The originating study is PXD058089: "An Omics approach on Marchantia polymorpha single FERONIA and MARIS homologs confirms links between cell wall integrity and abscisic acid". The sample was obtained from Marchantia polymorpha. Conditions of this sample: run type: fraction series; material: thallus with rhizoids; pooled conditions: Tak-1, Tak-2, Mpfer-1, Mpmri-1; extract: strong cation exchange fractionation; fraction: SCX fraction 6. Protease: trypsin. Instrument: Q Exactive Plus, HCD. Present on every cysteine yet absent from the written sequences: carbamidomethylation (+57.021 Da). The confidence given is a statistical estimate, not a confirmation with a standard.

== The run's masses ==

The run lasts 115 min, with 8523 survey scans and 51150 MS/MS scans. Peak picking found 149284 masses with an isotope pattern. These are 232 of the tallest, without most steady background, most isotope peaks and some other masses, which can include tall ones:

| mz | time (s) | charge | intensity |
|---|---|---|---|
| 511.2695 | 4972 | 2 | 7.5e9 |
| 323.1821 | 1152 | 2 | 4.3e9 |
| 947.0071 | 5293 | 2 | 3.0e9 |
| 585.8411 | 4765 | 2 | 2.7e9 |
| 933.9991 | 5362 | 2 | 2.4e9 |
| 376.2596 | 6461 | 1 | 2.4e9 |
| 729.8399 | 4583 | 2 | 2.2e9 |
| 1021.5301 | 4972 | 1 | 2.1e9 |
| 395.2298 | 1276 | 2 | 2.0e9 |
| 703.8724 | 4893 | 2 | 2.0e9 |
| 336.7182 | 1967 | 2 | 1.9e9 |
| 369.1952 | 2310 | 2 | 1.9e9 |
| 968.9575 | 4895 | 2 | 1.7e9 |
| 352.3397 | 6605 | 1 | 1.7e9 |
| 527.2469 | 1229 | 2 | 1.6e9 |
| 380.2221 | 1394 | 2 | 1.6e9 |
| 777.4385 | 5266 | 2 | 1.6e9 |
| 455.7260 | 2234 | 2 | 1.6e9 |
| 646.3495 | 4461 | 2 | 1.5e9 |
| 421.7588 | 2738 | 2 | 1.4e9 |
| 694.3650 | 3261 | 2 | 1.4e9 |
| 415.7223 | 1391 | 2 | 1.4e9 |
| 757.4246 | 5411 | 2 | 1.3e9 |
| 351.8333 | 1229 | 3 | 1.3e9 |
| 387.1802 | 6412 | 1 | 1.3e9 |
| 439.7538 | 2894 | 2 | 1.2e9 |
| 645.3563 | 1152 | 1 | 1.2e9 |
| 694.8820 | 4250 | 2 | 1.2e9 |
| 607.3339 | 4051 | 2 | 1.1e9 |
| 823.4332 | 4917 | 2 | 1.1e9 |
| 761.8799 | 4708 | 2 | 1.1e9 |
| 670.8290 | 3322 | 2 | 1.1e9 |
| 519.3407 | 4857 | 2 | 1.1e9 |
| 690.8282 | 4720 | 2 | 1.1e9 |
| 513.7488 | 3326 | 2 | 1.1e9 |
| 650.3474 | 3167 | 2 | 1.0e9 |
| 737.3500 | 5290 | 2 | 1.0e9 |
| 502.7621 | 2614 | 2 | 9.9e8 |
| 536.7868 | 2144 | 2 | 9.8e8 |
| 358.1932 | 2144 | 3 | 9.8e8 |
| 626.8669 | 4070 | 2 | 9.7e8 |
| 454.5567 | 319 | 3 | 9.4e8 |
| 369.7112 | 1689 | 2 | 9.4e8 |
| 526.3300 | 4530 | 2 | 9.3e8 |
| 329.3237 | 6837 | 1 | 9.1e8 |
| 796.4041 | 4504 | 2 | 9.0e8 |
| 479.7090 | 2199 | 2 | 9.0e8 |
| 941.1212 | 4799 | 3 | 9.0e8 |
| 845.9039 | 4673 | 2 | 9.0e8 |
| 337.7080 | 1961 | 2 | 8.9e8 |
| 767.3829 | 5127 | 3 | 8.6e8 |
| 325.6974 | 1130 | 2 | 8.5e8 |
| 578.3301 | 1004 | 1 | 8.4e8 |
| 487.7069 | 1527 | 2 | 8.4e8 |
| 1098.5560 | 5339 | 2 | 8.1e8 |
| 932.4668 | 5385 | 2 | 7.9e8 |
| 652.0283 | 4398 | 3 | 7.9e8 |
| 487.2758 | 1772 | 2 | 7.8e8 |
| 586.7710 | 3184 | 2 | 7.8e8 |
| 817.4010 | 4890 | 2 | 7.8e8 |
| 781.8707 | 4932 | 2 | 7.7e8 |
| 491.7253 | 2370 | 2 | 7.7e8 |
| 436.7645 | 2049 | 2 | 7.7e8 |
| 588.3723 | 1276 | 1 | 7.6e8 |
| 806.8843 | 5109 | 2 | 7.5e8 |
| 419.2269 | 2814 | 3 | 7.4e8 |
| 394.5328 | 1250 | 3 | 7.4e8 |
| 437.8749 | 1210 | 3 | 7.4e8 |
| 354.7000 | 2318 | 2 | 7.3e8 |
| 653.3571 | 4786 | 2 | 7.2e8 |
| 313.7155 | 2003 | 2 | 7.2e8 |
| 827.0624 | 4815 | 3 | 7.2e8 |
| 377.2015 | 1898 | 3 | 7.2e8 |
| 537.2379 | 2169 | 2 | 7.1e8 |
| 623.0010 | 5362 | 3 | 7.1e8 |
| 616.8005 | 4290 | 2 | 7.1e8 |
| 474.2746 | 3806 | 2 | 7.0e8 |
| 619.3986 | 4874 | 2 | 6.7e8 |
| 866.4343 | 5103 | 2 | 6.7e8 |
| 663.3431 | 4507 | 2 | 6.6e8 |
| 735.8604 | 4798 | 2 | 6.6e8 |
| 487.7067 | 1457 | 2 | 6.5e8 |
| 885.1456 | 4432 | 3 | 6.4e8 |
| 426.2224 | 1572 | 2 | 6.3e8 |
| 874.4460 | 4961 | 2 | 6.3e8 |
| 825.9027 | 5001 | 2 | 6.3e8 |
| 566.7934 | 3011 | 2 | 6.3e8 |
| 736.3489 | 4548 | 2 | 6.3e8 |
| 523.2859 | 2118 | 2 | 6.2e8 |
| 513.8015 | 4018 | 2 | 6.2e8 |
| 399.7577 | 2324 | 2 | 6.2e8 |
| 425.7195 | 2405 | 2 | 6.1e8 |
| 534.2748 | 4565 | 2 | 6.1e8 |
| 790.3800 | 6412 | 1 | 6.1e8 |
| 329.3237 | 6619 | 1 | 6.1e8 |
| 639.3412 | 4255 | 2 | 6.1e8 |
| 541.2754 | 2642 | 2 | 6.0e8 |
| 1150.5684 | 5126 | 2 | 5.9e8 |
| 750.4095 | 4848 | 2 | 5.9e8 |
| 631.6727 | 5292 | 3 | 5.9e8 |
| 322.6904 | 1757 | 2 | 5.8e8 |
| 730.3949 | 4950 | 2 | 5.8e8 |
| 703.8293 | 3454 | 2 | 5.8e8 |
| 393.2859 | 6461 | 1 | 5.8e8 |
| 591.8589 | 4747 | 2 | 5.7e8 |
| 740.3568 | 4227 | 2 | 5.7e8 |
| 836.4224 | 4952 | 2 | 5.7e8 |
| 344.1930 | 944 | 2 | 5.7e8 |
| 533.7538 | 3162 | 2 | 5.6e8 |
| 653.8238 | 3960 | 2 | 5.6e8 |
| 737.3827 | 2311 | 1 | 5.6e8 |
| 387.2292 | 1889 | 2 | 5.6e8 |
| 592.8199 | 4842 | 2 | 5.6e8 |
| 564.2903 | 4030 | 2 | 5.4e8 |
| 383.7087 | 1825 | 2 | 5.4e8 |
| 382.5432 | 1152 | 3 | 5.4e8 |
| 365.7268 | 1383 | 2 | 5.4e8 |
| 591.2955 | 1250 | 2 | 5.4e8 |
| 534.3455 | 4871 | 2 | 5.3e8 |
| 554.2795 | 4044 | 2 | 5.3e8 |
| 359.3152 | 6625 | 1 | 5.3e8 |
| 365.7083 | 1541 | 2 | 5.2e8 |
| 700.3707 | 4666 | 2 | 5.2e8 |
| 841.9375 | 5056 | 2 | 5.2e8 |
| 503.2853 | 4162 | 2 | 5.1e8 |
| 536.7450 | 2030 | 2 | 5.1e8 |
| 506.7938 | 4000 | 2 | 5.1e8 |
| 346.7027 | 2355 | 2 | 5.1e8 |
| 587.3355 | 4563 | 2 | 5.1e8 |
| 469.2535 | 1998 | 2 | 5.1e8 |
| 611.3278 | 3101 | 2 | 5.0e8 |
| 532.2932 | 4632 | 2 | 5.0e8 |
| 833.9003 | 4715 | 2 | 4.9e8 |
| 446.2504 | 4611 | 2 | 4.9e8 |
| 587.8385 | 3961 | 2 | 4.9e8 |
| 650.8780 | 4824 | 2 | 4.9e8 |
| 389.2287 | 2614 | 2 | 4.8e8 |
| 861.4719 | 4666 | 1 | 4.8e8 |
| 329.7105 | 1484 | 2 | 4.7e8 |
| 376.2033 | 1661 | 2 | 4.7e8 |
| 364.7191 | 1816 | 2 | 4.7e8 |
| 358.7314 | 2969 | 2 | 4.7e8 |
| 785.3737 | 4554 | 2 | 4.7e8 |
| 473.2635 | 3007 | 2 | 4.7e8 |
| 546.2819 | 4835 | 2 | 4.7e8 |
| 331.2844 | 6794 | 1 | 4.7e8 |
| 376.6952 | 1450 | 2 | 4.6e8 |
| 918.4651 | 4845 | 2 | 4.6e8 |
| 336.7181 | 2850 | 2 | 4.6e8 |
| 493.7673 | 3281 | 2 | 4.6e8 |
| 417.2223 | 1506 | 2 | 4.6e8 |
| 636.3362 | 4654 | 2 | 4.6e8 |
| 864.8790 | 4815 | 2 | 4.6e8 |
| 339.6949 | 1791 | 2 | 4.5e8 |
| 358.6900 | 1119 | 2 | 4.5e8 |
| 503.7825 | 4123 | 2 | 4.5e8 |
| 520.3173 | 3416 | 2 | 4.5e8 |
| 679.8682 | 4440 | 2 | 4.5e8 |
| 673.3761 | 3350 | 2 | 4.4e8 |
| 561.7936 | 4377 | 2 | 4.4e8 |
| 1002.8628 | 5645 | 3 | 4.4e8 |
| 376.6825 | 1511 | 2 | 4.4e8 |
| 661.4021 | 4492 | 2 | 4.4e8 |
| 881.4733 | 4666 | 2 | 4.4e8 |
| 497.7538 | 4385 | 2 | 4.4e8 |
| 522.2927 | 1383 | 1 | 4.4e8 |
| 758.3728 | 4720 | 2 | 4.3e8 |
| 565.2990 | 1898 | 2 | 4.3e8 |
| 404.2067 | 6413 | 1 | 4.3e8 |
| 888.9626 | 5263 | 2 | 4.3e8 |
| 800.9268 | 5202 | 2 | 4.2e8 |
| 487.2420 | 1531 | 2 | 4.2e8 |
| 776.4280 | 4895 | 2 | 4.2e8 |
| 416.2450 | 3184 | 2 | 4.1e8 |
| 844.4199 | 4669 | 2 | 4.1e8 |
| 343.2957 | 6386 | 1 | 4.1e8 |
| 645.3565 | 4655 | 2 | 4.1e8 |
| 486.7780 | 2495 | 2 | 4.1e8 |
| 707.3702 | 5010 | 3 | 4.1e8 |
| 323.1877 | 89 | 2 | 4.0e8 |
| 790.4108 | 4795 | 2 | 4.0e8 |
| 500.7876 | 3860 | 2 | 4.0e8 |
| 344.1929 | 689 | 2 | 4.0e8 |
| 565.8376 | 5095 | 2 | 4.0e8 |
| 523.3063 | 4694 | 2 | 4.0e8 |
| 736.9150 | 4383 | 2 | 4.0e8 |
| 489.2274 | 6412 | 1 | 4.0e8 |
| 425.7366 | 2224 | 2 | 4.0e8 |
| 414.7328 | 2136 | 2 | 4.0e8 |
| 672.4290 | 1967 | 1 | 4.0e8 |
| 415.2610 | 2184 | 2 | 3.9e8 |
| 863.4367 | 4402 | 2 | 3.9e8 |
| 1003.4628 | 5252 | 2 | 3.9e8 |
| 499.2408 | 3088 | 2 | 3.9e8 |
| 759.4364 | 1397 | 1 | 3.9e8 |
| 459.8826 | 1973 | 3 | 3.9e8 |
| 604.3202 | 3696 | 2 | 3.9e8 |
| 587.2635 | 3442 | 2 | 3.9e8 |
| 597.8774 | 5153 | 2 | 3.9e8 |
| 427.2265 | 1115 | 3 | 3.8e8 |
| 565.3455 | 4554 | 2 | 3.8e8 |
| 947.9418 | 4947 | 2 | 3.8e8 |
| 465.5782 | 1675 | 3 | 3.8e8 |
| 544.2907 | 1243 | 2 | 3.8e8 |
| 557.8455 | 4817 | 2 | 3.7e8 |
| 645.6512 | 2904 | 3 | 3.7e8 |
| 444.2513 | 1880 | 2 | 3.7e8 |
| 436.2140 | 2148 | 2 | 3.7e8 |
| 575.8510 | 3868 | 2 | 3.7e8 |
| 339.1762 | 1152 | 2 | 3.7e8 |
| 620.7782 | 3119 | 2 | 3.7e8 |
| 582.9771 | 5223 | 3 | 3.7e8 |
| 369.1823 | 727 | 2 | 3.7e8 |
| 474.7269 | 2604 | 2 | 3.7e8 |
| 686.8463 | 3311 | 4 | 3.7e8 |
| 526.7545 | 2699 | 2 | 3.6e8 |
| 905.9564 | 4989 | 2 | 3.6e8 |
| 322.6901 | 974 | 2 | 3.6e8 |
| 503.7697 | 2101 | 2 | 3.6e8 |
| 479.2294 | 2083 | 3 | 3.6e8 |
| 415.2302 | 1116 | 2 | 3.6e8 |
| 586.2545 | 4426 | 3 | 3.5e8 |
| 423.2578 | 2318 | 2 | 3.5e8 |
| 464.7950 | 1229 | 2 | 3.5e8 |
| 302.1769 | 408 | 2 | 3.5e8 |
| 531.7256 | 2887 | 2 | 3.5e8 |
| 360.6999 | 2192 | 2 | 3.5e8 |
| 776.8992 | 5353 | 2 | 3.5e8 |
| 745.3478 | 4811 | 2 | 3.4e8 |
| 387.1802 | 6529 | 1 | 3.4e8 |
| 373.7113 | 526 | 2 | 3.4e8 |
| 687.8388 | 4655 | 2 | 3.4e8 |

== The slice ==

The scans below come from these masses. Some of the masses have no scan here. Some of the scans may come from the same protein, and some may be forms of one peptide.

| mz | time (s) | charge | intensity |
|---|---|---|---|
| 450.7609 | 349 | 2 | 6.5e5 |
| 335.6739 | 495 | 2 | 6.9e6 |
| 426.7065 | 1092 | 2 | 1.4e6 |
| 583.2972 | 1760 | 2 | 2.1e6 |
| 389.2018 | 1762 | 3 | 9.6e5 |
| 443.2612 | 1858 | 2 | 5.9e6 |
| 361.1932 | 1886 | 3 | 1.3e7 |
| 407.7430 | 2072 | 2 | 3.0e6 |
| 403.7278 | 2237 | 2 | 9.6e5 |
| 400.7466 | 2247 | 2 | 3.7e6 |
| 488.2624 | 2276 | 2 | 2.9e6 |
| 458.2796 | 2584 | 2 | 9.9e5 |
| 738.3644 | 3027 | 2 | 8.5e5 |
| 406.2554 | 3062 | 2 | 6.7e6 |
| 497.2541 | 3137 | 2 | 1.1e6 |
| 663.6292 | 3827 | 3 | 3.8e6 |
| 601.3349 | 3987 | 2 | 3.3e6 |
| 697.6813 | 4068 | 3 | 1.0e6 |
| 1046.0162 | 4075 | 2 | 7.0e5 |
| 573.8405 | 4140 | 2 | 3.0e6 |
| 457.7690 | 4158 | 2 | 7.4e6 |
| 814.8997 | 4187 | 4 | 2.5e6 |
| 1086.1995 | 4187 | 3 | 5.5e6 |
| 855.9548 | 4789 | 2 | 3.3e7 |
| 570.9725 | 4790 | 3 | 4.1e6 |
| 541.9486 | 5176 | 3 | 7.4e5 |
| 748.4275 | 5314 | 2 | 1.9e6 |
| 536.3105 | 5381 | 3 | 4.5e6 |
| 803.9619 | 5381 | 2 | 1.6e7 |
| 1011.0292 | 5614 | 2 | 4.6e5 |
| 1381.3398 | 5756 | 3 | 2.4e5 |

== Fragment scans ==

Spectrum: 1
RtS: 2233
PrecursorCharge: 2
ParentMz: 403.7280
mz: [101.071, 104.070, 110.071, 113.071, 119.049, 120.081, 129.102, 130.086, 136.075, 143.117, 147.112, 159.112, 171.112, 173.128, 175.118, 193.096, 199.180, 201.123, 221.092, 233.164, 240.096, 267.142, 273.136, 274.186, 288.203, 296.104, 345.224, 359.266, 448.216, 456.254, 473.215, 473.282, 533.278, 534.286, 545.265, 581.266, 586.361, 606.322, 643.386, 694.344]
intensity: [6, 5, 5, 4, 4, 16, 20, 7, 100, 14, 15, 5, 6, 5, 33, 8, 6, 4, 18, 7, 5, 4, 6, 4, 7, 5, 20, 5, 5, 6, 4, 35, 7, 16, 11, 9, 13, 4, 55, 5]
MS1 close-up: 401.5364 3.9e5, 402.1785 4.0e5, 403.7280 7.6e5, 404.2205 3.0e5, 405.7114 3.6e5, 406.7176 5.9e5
Labelled peaks: 175.12 y1 +R, 274.19 y2 +V, 345.22 y3 +A, 473.28 y4 +Q, 586.36 y5 +L, 643.39 y6 +G, 221.09 b2 +YG, 456.25 y4-NH3, 193.10 a2, 143.12 internal GL-CO, 171.11 internal GL, 101.07 Q immonium, 136.08 Y immonium
Proposed peptides:
  YGLQAVR (secure)
Source protein: Apyrase (AXG93_4689s1210, A0A176WMI0)

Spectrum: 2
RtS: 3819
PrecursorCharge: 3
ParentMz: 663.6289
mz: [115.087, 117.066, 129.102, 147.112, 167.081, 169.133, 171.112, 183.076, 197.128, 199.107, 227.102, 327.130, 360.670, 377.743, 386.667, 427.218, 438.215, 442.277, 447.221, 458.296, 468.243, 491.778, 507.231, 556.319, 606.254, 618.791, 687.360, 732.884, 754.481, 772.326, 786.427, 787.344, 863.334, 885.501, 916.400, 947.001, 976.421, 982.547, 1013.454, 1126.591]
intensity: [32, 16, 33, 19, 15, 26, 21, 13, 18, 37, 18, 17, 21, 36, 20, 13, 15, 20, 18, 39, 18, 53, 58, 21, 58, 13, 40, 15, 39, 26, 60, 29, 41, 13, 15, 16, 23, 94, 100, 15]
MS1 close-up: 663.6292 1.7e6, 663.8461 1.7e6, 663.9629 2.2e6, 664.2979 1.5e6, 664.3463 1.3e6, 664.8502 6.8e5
Labelled peaks: 147.11 y1 +K, 468.24 y4 +GTY, 916.40 y8, 1013.45 y9 +P, 507.23 y9^2+, 772.33 y13^2+, 606.25 b5, 863.33 b7 +PC, 976.42 b8 +I, 129.10 y1-H2O
Proposed peptides:
  KTDTCPCIPEGFDGTYK (probable)
Source protein: Apyrase (AXG93_4689s1210, A0A176WMI0)

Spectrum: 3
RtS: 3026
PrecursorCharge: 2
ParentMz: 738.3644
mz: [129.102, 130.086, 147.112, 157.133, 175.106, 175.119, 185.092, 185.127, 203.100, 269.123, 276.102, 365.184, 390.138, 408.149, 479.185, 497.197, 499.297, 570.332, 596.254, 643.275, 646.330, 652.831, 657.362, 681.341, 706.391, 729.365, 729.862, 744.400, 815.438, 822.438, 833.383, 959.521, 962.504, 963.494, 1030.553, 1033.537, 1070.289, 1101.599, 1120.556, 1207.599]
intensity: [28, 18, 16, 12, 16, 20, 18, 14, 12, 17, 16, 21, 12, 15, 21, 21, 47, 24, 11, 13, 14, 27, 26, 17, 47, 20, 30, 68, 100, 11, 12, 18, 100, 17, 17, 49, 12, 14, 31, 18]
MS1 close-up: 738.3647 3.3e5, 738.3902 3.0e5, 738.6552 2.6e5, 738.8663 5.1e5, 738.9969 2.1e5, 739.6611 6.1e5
Labelled peaks: 175.12 y1 +R, 499.30 y5, 570.33 y6 +A, 657.36 y7 +S, 744.40 y8 +S, 815.44 y9 +A, 962.50 y10 +F, 1033.54 y11 +A, 1120.56 y12 +S, 1207.60 y13 +S, 652.83 y14^2+ +P, 681.34 y15^2+ +G, 269.12 b3 +NGP, 497.20 b6-NH3, 643.28 b7-H2O, 729.37 parent-H2O^2+, 729.86 parent-NH3^2+, 185.09 internal PS
Proposed peptides:
  NGPSSAFASSAPGAVR (secure)
Source protein: Myotubularin phosphatase domain-containing protein (AXG93_4413s1000, A0A176W1H4)

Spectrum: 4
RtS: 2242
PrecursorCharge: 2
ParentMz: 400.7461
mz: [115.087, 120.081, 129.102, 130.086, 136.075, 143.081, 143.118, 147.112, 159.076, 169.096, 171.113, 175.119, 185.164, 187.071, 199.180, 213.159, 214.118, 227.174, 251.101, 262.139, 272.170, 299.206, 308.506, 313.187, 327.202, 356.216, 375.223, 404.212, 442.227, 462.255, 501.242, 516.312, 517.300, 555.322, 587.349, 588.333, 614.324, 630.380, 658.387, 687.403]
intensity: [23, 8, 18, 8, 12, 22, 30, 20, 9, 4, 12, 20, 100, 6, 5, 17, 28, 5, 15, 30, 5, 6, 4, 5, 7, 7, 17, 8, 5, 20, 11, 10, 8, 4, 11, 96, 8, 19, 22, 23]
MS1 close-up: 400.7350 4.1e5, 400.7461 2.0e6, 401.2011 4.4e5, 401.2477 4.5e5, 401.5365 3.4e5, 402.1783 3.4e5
Labelled peaks: 147.11 y1 +K, 262.14 y2 +D, 375.22 y3 +I, 588.33 y6 +GGV, 687.40 y7 +V, 213.16 b2 +LV, 327.20 b4 +GG, 129.10 y1-H2O, 130.09 y1-NH3, 185.16 a2, 299.21 a4, 214.12 internal VGG, 313.19 internal VGGV
Proposed peptides:
  LVGGVIDK (secure)
Source protein: Uncharacterized protein (Mp_6g00580, A0AAF6BM42)

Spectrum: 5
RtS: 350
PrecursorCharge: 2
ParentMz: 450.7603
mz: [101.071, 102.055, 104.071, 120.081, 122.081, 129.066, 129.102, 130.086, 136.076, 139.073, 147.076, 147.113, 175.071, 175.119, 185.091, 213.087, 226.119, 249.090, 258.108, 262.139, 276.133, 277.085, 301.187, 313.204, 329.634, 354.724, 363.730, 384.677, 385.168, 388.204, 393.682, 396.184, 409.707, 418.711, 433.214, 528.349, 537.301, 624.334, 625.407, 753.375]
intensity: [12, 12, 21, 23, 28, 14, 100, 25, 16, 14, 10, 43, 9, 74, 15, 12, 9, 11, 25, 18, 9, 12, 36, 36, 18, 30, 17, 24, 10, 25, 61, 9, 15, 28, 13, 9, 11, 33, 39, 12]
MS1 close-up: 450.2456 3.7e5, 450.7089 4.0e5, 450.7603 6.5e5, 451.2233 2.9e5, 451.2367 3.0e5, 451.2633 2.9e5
Labelled peaks: 147.11 y1 +K, 301.19 y3 +PG, 528.35 y5 +VK, 625.41 y6 +P, 313.20 y6^2+, 363.73 y7^2+ +T, 175.07 b2 +SS, 129.10 y1-H2O, 130.09 y1-NH3, 354.72 y7-H2O^2+, 258.11 b3-H2O, 147.08 a2
Proposed peptides:
  SSTPVKPGK (secure)
Source protein: Myotubularin phosphatase domain-containing protein (AXG93_4413s1000, A0A176W1H4)

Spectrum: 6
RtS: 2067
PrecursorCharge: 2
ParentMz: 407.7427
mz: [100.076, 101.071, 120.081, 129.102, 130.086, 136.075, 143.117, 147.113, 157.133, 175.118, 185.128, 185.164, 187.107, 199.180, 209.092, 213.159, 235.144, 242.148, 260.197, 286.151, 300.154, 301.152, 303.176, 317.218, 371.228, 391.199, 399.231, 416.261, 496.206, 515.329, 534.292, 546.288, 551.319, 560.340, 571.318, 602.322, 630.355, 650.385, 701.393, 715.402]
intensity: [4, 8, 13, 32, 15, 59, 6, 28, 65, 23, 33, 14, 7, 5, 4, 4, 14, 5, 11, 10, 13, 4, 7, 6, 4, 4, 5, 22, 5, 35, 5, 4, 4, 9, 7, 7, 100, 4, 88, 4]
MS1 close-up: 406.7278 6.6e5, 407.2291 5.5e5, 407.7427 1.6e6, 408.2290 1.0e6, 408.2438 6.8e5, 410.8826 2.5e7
Labelled peaks: 175.12 y1 +R, 303.18 y2 +Q, 416.26 y3 +I, 515.33 y4 +V, 630.36 y5 +D, 701.39 y6 +A, 185.13 b2 +IA, 300.15 b3 +D, 286.15 y2-NH3, 157.13 a2, 185.16 internal VI-CO, 213.16 internal VI, 242.15 internal IQ, 101.07 Q immonium
Proposed peptides:
  IADVIQR (probable)
  LADVIQR (outside chance)
Source protein: ABC1 atypical kinase-like domain-containing protein (AXG93_3253s1000, A0A176WPK7)

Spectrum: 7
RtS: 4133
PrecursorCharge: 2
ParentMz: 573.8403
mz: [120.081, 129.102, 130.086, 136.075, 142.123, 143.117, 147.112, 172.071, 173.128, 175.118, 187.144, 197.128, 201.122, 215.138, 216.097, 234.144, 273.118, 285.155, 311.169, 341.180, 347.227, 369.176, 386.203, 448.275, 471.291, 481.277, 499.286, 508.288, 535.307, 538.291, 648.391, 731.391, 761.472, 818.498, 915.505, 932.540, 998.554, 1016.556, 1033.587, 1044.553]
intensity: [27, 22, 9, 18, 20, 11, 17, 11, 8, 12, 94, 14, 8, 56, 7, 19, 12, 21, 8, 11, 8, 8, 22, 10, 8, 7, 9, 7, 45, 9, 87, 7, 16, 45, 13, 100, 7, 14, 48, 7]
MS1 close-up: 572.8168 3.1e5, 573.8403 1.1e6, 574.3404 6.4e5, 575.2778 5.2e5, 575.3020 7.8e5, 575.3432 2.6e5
Labelled peaks: 147.11 y1 +K, 234.14 y2 +S, 347.23 y3 +I, 448.28 y4 +T, 535.31 y5 +S, 648.39 y6 +L, 761.47 y7 +I, 818.50 y8 +G, 932.54 y9 +N, 1033.59 y10 +T, 215.14 b2 +IT, 386.20 b4 +NG, 499.29 b5 +I, 129.10 y1-H2O, 130.09 y1-NH3, 915.51 y9-NH3, 1016.56 y10-NH3, 508.29 y10-H2O^2+, 197.13 b2-H2O, 311.17 b3-H2O, 369.18 b4-NH3, 481.28 b5-H2O, 187.14 a2, 471.29 a5, 172.07 internal NG, 173.13 internal LS-CO, 201.12 internal LS, 216.10 internal TN, 273.12 internal TNG, 285.16 internal NGI
Proposed peptides:
  ITNGILSTISK (secure)
Source protein: DUF2470 domain-containing protein (Mp_4g17980, A0AAF6BB14)

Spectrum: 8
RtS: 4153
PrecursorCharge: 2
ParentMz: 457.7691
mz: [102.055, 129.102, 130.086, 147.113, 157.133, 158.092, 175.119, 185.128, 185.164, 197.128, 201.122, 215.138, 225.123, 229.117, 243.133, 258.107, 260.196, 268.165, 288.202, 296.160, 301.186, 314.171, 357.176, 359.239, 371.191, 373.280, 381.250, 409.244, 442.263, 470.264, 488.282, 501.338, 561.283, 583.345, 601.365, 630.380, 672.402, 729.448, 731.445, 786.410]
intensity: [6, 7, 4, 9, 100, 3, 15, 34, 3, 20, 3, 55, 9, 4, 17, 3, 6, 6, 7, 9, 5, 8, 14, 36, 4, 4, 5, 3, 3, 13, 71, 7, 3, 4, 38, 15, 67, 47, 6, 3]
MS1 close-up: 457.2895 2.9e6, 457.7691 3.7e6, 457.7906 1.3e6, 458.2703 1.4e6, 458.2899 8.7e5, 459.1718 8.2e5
Labelled peaks: 175.12 y1 +R, 288.20 y2 +L, 359.24 y3 +A, 488.28 y4 +E, 601.37 y5 +L, 301.19 y5^2+, 672.40 y6 +A, 243.13 b2 +EL, 314.17 b3 +A, 158.09 y1-NH3, 225.12 b2-H2O, 296.16 b3-H2O, 409.24 b4-H2O, 102.06 a1, 215.14 a2
Proposed peptides:
  ELALEALR (secure)
Source protein: Apyrase (AXG93_4689s1210, A0A176WMI0)
Looks chimeric with: AIVEQLLK [z=2] - 147.11 y1, 185.13 b2, 260.20 y2, 373.28 y3, 501.34 y4, 630.38 y5, 729.45 y6

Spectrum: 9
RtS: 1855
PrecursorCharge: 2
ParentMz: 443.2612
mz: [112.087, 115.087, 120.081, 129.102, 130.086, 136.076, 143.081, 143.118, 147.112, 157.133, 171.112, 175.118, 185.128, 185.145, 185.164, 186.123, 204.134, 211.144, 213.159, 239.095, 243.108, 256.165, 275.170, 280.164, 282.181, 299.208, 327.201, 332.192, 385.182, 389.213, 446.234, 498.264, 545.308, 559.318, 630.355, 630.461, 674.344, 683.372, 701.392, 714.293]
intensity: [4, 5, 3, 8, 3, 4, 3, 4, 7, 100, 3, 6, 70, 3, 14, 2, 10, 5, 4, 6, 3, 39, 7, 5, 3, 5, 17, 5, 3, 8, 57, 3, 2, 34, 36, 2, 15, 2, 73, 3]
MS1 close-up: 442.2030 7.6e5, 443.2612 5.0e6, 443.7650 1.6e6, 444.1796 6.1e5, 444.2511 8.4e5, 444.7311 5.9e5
Labelled peaks: no assignments
Proposed peptides: no confident match

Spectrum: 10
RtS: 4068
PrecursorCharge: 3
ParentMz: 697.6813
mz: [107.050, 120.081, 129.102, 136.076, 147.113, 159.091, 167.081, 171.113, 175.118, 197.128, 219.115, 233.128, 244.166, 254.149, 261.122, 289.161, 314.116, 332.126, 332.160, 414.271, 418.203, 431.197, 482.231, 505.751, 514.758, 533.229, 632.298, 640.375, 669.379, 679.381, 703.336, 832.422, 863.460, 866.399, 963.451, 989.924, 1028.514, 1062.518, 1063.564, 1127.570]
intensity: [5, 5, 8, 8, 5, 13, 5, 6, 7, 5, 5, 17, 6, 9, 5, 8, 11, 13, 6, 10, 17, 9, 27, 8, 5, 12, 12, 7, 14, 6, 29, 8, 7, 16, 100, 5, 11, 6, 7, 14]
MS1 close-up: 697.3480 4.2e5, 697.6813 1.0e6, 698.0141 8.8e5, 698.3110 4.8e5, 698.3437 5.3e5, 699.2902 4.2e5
Labelled peaks: 175.12 y1 +R, 289.16 y3 +GG, 418.20 y4 +E, 533.23 y5 +D, 632.30 y6 +V, 703.34 y7 +A, 866.40 y8 +Y, 963.45 y9 +P, 482.23 y9^2+, 1062.52 y10 +V, 1028.51 b10, 514.76 b10^2+, 1127.57 b11 +V, 679.38 b7-H2O, 863.46 b9-H2O, 505.75 b10-H2O^2+, 171.11 internal AV, 197.13 internal PV, 233.13 internal PY-CO, 261.12 internal PY, 314.12 internal PSM[Oxidation]-H2O, 332.13 internal PSM[Oxidation], 332.16 internal PYA, 431.20 internal VPSM[Oxidation], 136.08 Y immonium
Proposed peptides:
  KLDGSPVPSM[Oxidation]VPYAVDEGGR as its M+1 isotope (probable)
Source protein: DUF2470 domain-containing protein (Mp_4g17980, A0AAF6BB14)

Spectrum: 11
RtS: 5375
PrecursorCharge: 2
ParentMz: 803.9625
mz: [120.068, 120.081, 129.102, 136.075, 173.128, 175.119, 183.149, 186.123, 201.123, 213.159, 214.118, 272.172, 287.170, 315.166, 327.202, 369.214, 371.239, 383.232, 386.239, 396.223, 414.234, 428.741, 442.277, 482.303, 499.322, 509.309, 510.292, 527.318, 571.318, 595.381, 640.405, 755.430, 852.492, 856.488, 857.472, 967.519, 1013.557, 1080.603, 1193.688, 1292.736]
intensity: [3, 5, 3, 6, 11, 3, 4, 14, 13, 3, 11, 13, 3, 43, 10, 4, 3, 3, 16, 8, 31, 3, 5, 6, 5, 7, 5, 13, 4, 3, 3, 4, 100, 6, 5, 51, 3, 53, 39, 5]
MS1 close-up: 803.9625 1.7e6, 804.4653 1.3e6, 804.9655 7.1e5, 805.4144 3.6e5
Labelled peaks: 175.12 y1 +R, 272.17 y2 +P, 371.24 y3 +V, 442.28 y4 +A, 571.32 y5 +E, 967.52 y9, 1080.60 y10 +L, 1193.69 y11 +L, 201.12 b2 +SL, 315.17 b3 +N, 414.23 b4 +V, 527.32 b5 +L, 640.41 b6 +L, 755.43 b7 +D, 396.22 b4-H2O, 509.31 b5-H2O, 510.29 b5-NH3, 173.13 a2, 287.17 a3, 386.24 a4, 499.32 a5, 186.12 internal NV-CO, 213.16 internal VL, 214.12 internal NV, 327.20 internal LNV
Proposed peptides:
  SLNVLLDPALEAVPR (secure)
Source protein: Apyrase (AXG93_4689s1210, A0A176WMI0)

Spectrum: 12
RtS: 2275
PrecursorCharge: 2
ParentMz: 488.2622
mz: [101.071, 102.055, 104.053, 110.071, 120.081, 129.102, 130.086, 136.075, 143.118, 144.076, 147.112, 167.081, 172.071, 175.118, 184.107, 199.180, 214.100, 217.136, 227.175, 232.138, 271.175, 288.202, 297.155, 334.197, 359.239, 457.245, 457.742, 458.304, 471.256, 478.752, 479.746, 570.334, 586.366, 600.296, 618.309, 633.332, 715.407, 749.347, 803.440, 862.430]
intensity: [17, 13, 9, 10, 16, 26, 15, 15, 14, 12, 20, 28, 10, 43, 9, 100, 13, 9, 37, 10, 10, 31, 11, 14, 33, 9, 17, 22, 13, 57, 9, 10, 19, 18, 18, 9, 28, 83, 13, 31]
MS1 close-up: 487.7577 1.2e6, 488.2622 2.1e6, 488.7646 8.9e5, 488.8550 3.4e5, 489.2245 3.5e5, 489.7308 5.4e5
Labelled peaks: 147.11 y1 +K, 618.31 y6, 749.35 y7 +M, 862.43 y8 +L, 227.18 b2 +IL, 129.10 y1-H2O, 130.09 y1-NH3, 471.26 y5-H2O, 600.30 y6-H2O, 199.18 a2, 479.75 parent-NH3^2+, 102.06 E immonium, 104.05 M immonium
Proposed peptides:
  ILMEPGSTK (secure)
Source protein: Apyrase (AXG93_4689s1210, A0A176WMI0)

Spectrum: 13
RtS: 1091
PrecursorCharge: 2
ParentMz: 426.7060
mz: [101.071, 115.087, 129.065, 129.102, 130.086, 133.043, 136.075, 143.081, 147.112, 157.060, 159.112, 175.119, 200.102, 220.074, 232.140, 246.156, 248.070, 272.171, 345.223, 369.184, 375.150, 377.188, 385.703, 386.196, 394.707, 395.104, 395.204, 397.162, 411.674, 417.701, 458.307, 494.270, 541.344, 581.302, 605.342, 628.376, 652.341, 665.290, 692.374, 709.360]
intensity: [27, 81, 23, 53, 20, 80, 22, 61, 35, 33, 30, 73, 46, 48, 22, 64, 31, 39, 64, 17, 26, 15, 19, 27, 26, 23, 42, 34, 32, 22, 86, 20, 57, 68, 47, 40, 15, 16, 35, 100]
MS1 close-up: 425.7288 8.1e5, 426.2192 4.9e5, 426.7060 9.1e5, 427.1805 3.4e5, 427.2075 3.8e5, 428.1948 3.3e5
Labelled peaks: 175.12 y1 +R, 246.16 y2 +A, 345.22 y3 +V, 458.31 y4 +L, 605.34 y5 +M[Oxidation], 692.37 y6 +S, 248.07 b2 +CS, 395.10 b3 +M[Oxidation], 541.34 y5-CH4SO, 628.38 y6-CH4SO, 133.04 a1, 220.07 a2, 394.71 parent-CH4SO^2+, 417.70 parent-H2O^2+
Proposed peptides:
  CSM[Oxidation]LVAR (secure)
Source protein: DUF2470 domain-containing protein (Mp_4g17980, A0AAF6BB14)

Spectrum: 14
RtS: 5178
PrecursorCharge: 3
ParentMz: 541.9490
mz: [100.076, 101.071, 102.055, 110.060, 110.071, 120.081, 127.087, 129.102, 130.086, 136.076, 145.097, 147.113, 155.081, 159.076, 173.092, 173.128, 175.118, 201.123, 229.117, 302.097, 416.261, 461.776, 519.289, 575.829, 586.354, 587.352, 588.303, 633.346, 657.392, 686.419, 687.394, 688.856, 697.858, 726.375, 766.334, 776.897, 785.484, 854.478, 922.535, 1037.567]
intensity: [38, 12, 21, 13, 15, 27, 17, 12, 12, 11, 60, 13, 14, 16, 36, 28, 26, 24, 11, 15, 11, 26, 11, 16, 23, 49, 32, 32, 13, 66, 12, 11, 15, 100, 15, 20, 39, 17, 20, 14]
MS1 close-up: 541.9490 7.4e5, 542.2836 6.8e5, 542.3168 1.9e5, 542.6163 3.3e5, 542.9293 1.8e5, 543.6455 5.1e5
Labelled peaks: 175.12 y1 +R, 587.35 y5, 686.42 y6 +V, 785.48 y7 +V, 922.54 y8 +H, 461.78 y8^2+, 1037.57 y9 +D, 519.29 y9^2+, 575.83 y10^2+ +L, 633.35 y11^2+ +D, 697.86 y12^2+ +E, 726.38 y13^2+ +G, 776.90 y14^2+ +T, 173.09 b2 +AT, 688.86 y12-H2O^2+, 155.08 b2-H2O, 145.10 a2, 159.08 internal TG, 201.12 internal DL-CO, 229.12 internal DL, 302.10 internal GED, 102.06 E immonium, 110.07 H immonium
Proposed peptides:
  ATGEDLDHVVGELLR (secure)
Source protein: Uncharacterized protein (Mp_6g00580, A0AAF6BM42)

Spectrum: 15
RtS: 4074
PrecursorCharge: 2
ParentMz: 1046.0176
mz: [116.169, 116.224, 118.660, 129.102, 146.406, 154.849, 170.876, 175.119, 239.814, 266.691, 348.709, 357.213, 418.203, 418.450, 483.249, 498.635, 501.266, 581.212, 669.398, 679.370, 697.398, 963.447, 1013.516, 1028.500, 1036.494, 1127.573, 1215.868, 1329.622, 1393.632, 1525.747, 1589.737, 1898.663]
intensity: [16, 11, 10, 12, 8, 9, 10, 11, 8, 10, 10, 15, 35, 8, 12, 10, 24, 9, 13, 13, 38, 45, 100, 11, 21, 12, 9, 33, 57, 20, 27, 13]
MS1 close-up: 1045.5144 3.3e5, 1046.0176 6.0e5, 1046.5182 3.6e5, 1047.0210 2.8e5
Labelled peaks: 175.12 y1 +R, 418.20 y4 +EGG, 963.45 y9, 1393.63 y13, 1589.74 y15 +PV, 357.21 b3 +KLD, 501.27 b5 +GS, 1028.50 b10, 1127.57 b11 +V, 483.25 b5-H2O, 679.37 b7-H2O, 1013.52 parent-CH4SO^2+, 1036.49 parent-H2O^2+
Proposed peptides:
  KLDGSPVPSM[Oxidation]VPYAVDEGGR as its M+1 isotope (probable)
Source protein: DUF2470 domain-containing protein (Mp_4g17980, A0AAF6BB14)

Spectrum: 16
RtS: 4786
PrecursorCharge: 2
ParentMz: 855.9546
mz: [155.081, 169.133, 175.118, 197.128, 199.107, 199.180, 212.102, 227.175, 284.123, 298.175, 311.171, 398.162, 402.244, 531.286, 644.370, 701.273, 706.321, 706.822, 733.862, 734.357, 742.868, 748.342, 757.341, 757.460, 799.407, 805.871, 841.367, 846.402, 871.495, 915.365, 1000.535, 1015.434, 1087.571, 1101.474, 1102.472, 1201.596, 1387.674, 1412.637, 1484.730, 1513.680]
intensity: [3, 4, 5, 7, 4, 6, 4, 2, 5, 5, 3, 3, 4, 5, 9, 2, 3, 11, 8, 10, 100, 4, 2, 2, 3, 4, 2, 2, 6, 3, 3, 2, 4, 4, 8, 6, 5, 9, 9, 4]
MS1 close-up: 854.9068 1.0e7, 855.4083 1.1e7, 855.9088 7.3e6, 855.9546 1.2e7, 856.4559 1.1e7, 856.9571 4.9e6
Labelled peaks: 175.12 y1 +R, 402.24 y3 +QV, 531.29 y4 +E, 644.37 y5 +L, 757.46 y6 +I, 871.50 y7 +N, 1000.54 y8 +E, 1087.57 y9 +S, 1387.67 y12 +GEN, 1484.73 y13 +P, 742.87 y13^2+, 799.41 y14^2+ +L, 227.18 b2 +LL, 733.86 y13-H2O^2+, 734.36 y13-NH3^2+, 199.18 a2, 155.08 internal PG, 284.12 internal PGE, 398.16 internal PGEN
Proposed peptides:
  LLPGENSENILEQVR (secure)
Source protein: Apyrase (AXG93_4689s1210, A0A176WMI0)

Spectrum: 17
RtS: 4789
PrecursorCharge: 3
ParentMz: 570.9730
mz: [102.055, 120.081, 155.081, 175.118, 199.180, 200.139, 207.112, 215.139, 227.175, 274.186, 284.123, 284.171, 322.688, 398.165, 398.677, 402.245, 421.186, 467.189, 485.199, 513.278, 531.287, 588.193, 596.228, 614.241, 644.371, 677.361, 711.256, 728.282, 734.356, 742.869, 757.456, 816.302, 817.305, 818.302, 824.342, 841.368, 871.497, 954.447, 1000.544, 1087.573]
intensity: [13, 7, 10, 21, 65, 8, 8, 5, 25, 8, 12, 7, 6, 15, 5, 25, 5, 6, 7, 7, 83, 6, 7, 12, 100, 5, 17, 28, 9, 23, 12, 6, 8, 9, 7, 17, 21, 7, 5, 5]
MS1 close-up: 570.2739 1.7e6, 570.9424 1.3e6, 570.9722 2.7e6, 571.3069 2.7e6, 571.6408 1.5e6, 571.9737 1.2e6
The same neutral mass as scan 16, in a different charge state and at about the same time. The peaks in common include scan 16's y3, y4, y5, y6, y7, y8, y9 and y13^2+.
Labelled peaks: 175.12 y1 +R, 274.19 y2 +V, 402.25 y3 +Q, 531.29 y4 +E, 644.37 y5 +L, 322.69 y5^2+, 757.46 y6 +I, 871.50 y7 +N, 1000.54 y8 +E, 1087.57 y9 +S, 742.87 y13^2+, 227.18 b2 +LL, 954.45 b9, 513.28 y4-H2O, 734.36 y13-NH3^2+, 199.18 a2, 155.08 internal PG, 284.12 internal PGE, 398.17 internal PGEN, 485.20 internal PGENS, 614.24 internal PGENSE, 102.06 E immonium
Proposed peptides:
  LLPGENSENILEQVR (secure)
Source protein: Apyrase (AXG93_4689s1210, A0A176WMI0)

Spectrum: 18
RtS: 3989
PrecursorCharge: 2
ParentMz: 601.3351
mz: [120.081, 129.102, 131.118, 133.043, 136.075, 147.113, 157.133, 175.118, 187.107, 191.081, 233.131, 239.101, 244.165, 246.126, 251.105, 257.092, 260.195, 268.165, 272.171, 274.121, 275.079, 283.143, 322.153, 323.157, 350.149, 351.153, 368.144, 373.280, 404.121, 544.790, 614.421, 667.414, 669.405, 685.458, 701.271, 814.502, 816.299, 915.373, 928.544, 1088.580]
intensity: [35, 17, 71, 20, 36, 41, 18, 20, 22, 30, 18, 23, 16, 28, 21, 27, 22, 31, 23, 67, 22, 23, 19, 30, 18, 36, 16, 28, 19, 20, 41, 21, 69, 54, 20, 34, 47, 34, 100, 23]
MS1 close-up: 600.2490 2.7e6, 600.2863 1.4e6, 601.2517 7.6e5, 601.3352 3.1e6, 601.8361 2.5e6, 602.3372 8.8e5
Labelled peaks: 147.11 y1 +K, 260.20 y2 +L, 373.28 y3 +L, 614.42 y6 +GAI, 685.46 y7 +A, 814.50 y8 +E, 928.54 y9 +N, 1088.58 y10 +C, 544.79 y10^2+, 274.12 b2 +IC, 129.10 y1-H2O, 246.13 a2, 404.12 internal CNE, 133.04 C(cam) immonium
Proposed peptides:
  ICNEAGAILLK (secure)
Source protein: TIP41-like protein (AXG93_1847s1060, A0A176VI90)

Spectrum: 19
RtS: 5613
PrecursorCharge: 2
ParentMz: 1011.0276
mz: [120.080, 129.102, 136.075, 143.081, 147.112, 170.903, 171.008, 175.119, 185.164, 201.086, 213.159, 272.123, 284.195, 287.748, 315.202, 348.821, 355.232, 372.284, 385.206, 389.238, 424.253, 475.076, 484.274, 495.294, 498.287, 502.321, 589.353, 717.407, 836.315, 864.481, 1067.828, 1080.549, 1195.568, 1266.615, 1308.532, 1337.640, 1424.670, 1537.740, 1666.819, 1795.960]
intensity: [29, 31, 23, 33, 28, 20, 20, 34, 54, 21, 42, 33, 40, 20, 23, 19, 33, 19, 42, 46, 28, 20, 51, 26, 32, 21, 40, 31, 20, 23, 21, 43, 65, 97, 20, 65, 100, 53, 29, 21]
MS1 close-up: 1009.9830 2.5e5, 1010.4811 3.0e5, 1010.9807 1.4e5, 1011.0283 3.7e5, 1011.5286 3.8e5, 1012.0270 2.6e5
Labelled peaks: 147.11 y1 +K, 389.24 y3 +LE, 502.32 y4 +I, 589.35 y5 +S, 717.41 y6 +Q, 864.48 y7 +F, 1080.55 y9 +SE, 1195.57 y10 +D, 1266.62 y11 +A, 1337.64 y12 +A, 1424.67 y13 +S, 1666.82 y15 +EL, 213.16 b2 +LV, 284.20 b3 +A, 355.23 b4 +A, 484.27 b5 +E, 129.10 y1-H2O, 185.16 a2, 143.08 internal AA, 201.09 internal AE, 272.12 internal AAE, 385.21 internal AAEL, 120.08 F immonium
Proposed peptides:
  LVAAELSAADSEFQSILEK (secure)
Source protein: Uncharacterized protein (Mp_6g00580, A0AAF6BM42)

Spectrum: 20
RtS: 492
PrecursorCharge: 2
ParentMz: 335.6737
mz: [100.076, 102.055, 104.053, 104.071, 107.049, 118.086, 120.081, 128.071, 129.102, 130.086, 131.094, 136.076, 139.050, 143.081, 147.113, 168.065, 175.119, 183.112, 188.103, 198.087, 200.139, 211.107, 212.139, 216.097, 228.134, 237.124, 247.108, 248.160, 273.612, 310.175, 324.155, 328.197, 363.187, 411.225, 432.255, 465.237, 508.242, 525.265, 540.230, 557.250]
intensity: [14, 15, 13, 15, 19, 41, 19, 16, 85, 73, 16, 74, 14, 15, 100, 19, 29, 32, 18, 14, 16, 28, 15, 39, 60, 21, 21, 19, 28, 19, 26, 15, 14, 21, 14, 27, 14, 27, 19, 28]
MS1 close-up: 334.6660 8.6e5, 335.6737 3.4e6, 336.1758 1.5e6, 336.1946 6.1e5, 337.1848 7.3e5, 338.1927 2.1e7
Labelled peaks: no assignments
Proposed peptides: none found

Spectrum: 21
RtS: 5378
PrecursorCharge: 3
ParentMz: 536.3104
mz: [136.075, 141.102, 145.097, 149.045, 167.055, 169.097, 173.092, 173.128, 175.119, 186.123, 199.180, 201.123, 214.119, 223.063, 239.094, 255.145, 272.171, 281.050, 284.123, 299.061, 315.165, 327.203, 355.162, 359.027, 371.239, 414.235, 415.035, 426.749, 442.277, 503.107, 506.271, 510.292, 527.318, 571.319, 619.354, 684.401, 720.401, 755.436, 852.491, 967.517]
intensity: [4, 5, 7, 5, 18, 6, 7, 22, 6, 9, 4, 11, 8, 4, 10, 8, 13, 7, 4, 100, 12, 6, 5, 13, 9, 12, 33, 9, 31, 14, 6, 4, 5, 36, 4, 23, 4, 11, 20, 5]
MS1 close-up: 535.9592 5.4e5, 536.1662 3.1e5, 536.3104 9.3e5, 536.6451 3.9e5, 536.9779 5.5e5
The same neutral mass as scan 11, in a different charge state and at about the same time. The peaks in common include scan 11's b5, b7, y1, y2, y3, y4, y5 and y9.
Labelled peaks: 175.12 y1 +R, 272.17 y2 +P, 371.24 y3 +V, 186.12 y3^2+, 442.28 y4 +A, 571.32 y5 +E, 684.40 y6 +L, 426.75 y8^2+ +PA, 967.52 y9 +D, 201.12 b2 +SL, 315.17 b3 +N, 414.24 b4 +V, 527.32 b5 +L, 755.44 b7 +LD, 255.15 y2-NH3, 510.29 b5-NH3, 173.13 a2, 141.10 internal PA-CO, 169.10 internal PA, 214.12 internal NV, 284.12 internal DPA, 327.20 internal LNV
Proposed peptides:
  SLNVLLDPALEAVPR (secure)
Source protein: Apyrase (AXG93_4689s1210, A0A176WMI0)

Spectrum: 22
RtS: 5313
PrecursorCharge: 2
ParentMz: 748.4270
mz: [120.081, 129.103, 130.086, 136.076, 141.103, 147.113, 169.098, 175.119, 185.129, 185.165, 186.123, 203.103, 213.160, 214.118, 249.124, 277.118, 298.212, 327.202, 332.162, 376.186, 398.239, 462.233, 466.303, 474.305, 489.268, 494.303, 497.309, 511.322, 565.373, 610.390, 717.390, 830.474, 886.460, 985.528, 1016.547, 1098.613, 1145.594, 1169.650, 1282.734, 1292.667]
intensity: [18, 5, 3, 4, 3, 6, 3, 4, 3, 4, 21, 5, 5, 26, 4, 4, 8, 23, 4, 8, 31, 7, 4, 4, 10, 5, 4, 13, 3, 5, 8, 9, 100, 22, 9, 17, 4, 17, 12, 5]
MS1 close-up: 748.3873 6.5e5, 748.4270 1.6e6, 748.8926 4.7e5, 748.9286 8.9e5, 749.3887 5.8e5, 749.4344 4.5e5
Labelled peaks: 175.12 y1 +R, 462.23 y4 +ETG, 886.46 y8, 985.53 y9 +V, 1098.61 y10 +L, 1169.65 y11 +A, 1282.73 y12 +L, 214.12 b2 +NV, 327.20 b3 +L, 398.24 b4 +A, 511.32 b5 +L, 610.39 b6 +V, 186.12 a2, 185.13 internal LA, 185.17 internal VL-CO, 213.16 internal VL, 298.21 internal LAL
Proposed peptides:
  NVLALVPVIDETGR (secure)
Source protein: Uncharacterized protein (Mp_6g00580, A0AAF6BM42)

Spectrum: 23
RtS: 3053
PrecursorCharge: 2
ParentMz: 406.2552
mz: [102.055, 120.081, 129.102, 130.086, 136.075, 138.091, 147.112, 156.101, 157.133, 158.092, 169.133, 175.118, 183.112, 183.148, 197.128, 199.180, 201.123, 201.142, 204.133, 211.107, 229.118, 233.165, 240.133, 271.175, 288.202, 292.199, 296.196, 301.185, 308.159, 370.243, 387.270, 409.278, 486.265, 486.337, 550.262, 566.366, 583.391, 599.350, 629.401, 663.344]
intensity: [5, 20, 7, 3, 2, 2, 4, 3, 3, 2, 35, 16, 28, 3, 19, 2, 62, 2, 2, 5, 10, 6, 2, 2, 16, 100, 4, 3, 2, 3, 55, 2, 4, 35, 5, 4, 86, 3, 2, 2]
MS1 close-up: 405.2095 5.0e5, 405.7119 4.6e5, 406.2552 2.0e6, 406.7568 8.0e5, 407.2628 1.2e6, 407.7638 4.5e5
Labelled peaks: 175.12 y1 +R, 288.20 y2 +L, 387.27 y3 +V, 486.34 y4 +V, 583.39 y5 +P, 292.20 y5^2+, 229.12 b2 +EV, 158.09 y1-NH3, 271.18 y2-NH3, 370.24 y3-NH3, 566.37 y5-NH3, 211.11 b2-H2O, 308.16 b3-H2O, 102.06 a1, 201.12 a2, 169.13 internal VP-CO, 197.13 internal VP, 296.20 internal VPV, 409.28 internal PVVL
Proposed peptides:
  EVPVVLR (secure)
Source protein: TIP41-like protein (AXG93_1847s1060, A0A176VI90)

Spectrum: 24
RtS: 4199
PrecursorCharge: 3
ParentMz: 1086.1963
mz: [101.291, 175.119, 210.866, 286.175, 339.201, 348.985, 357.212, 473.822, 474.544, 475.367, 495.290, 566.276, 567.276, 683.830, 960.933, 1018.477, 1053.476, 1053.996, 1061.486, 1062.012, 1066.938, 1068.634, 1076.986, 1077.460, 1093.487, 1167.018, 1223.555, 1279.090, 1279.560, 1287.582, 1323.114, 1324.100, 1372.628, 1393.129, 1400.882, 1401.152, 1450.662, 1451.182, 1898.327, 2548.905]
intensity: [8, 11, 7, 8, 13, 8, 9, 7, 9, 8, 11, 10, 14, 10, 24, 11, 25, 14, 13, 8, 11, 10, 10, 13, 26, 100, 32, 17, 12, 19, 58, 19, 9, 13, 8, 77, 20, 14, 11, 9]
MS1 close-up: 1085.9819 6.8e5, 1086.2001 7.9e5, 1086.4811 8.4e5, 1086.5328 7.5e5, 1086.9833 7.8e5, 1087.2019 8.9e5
Labelled peaks: 175.12 y1 +R, 567.28 y11^2+, 960.93 y21^2+, 1167.02 y25^2+, 1223.56 y26^2+ +L, 1287.58 y27^2+ +Q, 1323.11 y28^2+ +A, 1372.63 y29^2+ +V, 1401.15 y30^2+ +G, 1450.66 y31^2+ +V, 286.18 b3 +LAT, 357.21 b4 +A, 1279.09 y27-NH3^2+, 339.20 b4-H2O, 495.29 b6-H2O
Proposed peptides:
  LATAVGVAQLPAEDGNGVGTSASGDAAQGSTDGRR (probable)
Source protein: Cyanobacterial aminoacyl-tRNA synthetase CAAD domain-containing protein (AXG93_2752s2140, A0A176VTX5)

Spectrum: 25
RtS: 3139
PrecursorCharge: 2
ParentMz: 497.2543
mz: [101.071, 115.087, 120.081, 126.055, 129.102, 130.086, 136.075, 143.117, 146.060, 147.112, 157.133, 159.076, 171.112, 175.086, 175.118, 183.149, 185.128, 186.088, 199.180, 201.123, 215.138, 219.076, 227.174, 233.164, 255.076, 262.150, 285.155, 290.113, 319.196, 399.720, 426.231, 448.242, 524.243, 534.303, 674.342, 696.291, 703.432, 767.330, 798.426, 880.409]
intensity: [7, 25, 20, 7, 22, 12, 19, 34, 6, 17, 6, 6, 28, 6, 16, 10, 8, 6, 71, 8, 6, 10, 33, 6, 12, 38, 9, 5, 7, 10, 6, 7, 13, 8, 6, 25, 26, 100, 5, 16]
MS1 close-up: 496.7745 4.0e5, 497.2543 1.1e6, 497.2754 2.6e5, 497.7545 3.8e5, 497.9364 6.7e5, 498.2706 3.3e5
Labelled peaks: 175.12 y1 +R, 262.15 y2 +S, 524.24 y4 +FD, 696.29 y6 +GD, 767.33 y7 +A, 880.41 y8 +L, 227.17 b2 +LL, 199.18 a2, 157.13 internal LA-CO, 185.13 internal LA, 120.08 F immonium
Proposed peptides:
  LLAGDFDSR (secure)
Source protein: Uncharacterized protein (Mp_6g18530, A0AAF6BTF9)

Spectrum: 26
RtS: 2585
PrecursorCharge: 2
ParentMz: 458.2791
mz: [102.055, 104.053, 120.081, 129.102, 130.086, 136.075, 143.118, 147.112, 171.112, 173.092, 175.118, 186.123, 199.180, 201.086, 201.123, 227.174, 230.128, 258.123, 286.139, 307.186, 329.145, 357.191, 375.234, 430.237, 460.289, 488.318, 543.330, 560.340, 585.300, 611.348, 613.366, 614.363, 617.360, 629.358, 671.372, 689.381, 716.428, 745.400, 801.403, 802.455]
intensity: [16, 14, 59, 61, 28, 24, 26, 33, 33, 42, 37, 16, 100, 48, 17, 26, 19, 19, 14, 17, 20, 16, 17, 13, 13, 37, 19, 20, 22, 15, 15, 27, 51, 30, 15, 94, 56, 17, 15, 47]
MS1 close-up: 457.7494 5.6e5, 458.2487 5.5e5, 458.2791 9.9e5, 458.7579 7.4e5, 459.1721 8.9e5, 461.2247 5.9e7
Labelled peaks: 147.11 y1 +K, 560.34 y5, 689.38 y6 +E, 227.17 b2 +LL, 129.10 y1-H2O, 130.09 y1-NH3, 671.37 y6-H2O, 199.18 a2, 329.15 internal EAQ, 102.06 E immonium
Proposed peptides:
  LLEAQITK (favoured)
Source protein: Myotubularin phosphatase domain-containing protein (AXG93_4413s1000, A0A176W1H4), if the peptide is right

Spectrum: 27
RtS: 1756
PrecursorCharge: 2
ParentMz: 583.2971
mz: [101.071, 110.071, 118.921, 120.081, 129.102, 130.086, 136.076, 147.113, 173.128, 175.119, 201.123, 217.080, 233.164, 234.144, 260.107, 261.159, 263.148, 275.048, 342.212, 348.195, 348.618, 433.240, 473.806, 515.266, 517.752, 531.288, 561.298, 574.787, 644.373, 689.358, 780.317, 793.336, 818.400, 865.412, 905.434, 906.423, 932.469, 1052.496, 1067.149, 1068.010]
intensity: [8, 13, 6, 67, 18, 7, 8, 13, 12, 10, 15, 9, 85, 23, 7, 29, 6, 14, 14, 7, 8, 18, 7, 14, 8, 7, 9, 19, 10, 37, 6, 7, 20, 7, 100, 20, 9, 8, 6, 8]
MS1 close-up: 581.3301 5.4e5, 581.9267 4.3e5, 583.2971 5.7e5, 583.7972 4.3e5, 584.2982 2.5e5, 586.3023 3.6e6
Labelled peaks: 147.11 y1 +K, 234.14 y2 +S, 433.24 y4 +AQ, 561.30 y5 +Q, 689.36 y7 +GA, 818.40 y8 +E, 905.43 y9 +S, 1052.50 y10 +F, 261.16 b2 +LF, 348.20 b3 +S, 129.10 y1-H2O, 130.09 y1-NH3, 517.75 y10-H2O^2+, 233.16 a2, 574.79 parent-NH3^2+, 217.08 internal SE, 101.07 Q immonium, 120.08 F immonium
Proposed peptides:
  LFSEGAQAQSK (secure)
Source protein: Uncharacterized protein (Mp_6g00580, A0AAF6BM42)

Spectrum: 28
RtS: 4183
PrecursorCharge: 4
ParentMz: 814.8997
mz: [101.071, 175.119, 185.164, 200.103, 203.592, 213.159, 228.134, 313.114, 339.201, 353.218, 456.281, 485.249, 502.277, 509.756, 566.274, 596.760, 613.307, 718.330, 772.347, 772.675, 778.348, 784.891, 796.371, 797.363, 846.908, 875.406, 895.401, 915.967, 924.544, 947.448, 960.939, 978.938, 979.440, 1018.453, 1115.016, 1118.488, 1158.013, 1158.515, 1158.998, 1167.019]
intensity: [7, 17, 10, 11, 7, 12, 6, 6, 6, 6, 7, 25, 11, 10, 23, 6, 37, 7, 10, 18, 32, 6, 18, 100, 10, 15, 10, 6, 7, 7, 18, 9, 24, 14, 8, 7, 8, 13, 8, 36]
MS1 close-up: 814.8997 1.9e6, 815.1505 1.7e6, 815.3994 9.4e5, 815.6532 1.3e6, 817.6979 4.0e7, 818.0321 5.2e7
Same neutral mass as scan 24, at another charge and at about the same time. The peaks in common include that scan's y1, y21^2+ and y25^2+.
Labelled peaks: 175.12 y1 +R, 509.76 y10^2+, 718.33 y15^2+, 797.36 y17^2+ +GT, 875.41 y19^2+ +GV, 960.94 y21^2+ +GN, 1018.45 y22^2+ +D, 1118.49 y24^2+ +AE, 1167.02 y25^2+ +P, 778.35 y25^3+, 456.28 b5, 924.54 b10, 1158.01 y25-H2O^2+, 1158.52 y25-NH3^2+, 339.20 b4-H2O, 200.10 internal AQ, 228.13 internal AVG, 101.07 Q immonium
Proposed peptides:
  LATAVGVAQLPAEDGNGVGTSASGDAAQGSTDGRR (probable)
Source protein: Cyanobacterial aminoacyl-tRNA synthetase CAAD domain-containing protein (AXG93_2752s2140, A0A176VTX5)

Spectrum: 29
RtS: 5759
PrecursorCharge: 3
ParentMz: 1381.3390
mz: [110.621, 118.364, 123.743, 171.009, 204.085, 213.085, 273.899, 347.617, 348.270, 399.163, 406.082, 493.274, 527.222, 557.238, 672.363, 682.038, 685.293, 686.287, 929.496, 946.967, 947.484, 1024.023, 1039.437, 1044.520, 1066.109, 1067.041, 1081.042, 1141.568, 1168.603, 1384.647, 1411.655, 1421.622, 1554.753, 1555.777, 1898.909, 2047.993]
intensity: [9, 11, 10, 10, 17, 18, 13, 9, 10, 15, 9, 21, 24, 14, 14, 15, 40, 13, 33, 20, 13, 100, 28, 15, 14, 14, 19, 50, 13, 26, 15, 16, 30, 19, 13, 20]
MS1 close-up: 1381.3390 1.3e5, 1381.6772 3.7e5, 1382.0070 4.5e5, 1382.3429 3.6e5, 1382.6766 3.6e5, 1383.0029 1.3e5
Labelled peaks: 672.36 y6, 929.50 y9 +GTV, 1044.52 y10 +N[Deamidated], 1141.57 y11 +P, 1384.65 y13 +NE, 1554.75 y15 +GI, 946.97 y18^2+ +PQI, 1024.02 y20^2+ +PG, 1081.04 y21^2+ +N, 557.24 b5, 685.29 b6 +Q, 1039.44 b10, 1421.62 b14, 213.09 internal PD, 399.16 internal PDW, 493.27 internal PGPQI, 527.22 internal PDWQ
Proposed peptides:
  ASPDWQPEGAPVGEWVGFANPGPQIGINEPN[Deamidated]GTVRPDVSV (probable)
Source protein: Cyanobacterial aminoacyl-tRNA synthetase CAAD domain-containing protein (AXG93_2752s2140, A0A176VTX5)

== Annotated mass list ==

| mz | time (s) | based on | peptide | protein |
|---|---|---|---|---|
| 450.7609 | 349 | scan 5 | SSTPVKPGK | Myotubularin phosphatase domain-containing protein (A0A176W1H4) |
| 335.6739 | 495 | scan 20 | no label | - |
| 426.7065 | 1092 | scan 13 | CSM[Oxidation]LVAR | DUF2470 domain-containing protein (A0AAF6BB14) |
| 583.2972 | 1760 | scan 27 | LFSEGAQAQSK | Uncharacterized protein (A0AAF6BM42) |
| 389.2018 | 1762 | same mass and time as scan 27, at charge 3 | LFSEGAQAQSK | Uncharacterized protein (A0AAF6BM42) |
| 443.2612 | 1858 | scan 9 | no label | - |
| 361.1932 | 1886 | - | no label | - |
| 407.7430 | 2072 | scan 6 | IADVIQR | ABC1 atypical kinase-like domain-containing protein (A0A176WPK7) |
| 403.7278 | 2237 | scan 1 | YGLQAVR | Apyrase (A0A176WMI0) |
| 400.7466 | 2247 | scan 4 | LVGGVIDK | Uncharacterized protein (A0AAF6BM42) |
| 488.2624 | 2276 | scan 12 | ILMEPGSTK | Apyrase (A0A176WMI0) |
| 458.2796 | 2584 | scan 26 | LLEAQITK (uncertain) | Myotubularin phosphatase domain-containing protein (A0A176W1H4), if the peptide is right |
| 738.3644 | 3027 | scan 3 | NGPSSAFASSAPGAVR | Myotubularin phosphatase domain-containing protein (A0A176W1H4) |
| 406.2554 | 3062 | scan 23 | EVPVVLR | TIP41-like protein (A0A176VI90) |
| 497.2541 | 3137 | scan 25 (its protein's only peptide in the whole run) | LLAGDFDSR | Uncharacterized protein (A0AAF6BTF9) (rests on one peptide) |
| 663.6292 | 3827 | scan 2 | KTDTCPCIPEGFDGTYK | Apyrase (A0A176WMI0) |
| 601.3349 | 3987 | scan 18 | ICNEAGAILLK | TIP41-like protein (A0A176VI90) |
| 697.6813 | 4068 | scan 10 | KLDGSPVPSM[Oxidation]VPYAVDEGGR as its M+1 isotope | DUF2470 domain-containing protein (A0AAF6BB14) |
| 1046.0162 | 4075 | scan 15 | KLDGSPVPSM[Oxidation]VPYAVDEGGR as its M+1 isotope | DUF2470 domain-containing protein (A0AAF6BB14) |
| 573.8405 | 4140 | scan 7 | ITNGILSTISK | DUF2470 domain-containing protein (A0AAF6BB14) |
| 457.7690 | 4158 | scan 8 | ELALEALR | Apyrase (A0A176WMI0) |
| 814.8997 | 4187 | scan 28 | LATAVGVAQLPAEDGNGVGTSASGDAAQGSTDGRR | Cyanobacterial aminoacyl-tRNA synthetase CAAD domain-containing protein (A0A176VTX5) |
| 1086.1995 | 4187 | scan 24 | LATAVGVAQLPAEDGNGVGTSASGDAAQGSTDGRR | Cyanobacterial aminoacyl-tRNA synthetase CAAD domain-containing protein (A0A176VTX5) |
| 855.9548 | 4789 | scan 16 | LLPGENSENILEQVR | Apyrase (A0A176WMI0) |
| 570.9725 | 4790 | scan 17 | LLPGENSENILEQVR | Apyrase (A0A176WMI0) |
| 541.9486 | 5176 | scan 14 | ATGEDLDHVVGELLR | Uncharacterized protein (A0AAF6BM42) |
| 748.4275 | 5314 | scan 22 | NVLALVPVIDETGR | Uncharacterized protein (A0AAF6BM42) |
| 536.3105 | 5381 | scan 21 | SLNVLLDPALEAVPR | Apyrase (A0A176WMI0) |
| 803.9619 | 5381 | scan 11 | SLNVLLDPALEAVPR | Apyrase (A0A176WMI0) |
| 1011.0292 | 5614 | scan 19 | LVAAELSAADSEFQSILEK | Uncharacterized protein (A0AAF6BM42) |
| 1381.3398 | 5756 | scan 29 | ASPDWQPEGAPVGEWVGFANPGPQIGINEPN[Deamidated]GTVRPDVSV | Cyanobacterial aminoacyl-tRNA synthetase CAAD domain-containing protein (A0A176VTX5) |

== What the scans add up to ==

- Scans 1, 2, 8, 11, 12, 16, 17 and 21: 6 peptides of Apyrase (AXG93_4689s1210, A0A176WMI0). These scans cover residues 235-243, 300-314, 332-346, 447-453, 462-478 and 500-507 of its 645 residues.
- Scans 3 and 5: 2 peptides of Myotubularin phosphatase domain-containing protein (AXG93_4413s1000, A0A176W1H4). These scans cover residues 319-327 and 626-641 of its 993 residues. Scan 26 may belong here too.
- Scans 4, 14, 19, 22 and 27: 5 peptides of Uncharacterized protein (Mp_6g00580, A0AAF6BM42). These scans cover residues 156-166, 186-193, 828-841, 1190-1204 and 1344-1362 of its 1455 residues.
- Scans 7, 10, 13 and 15: 3 peptides of DUF2470 domain-containing protein (Mp_4g17980, A0AAF6BB14). These scans cover residues 151-181 and 202-208 of its 378 residues.
- Scans 18 and 23: 2 peptides of TIP41-like protein (AXG93_1847s1060, A0A176VI90). These scans cover residues 30-40 and 266-272 of its 320 residues.
- Scans 24, 28 and 29: 2 peptides of Cyanobacterial aminoacyl-tRNA synthetase CAAD domain-containing protein (AXG93_2752s2140, A0A176VTX5). These scans cover residues 218-252 and 261-300 of its 300 residues.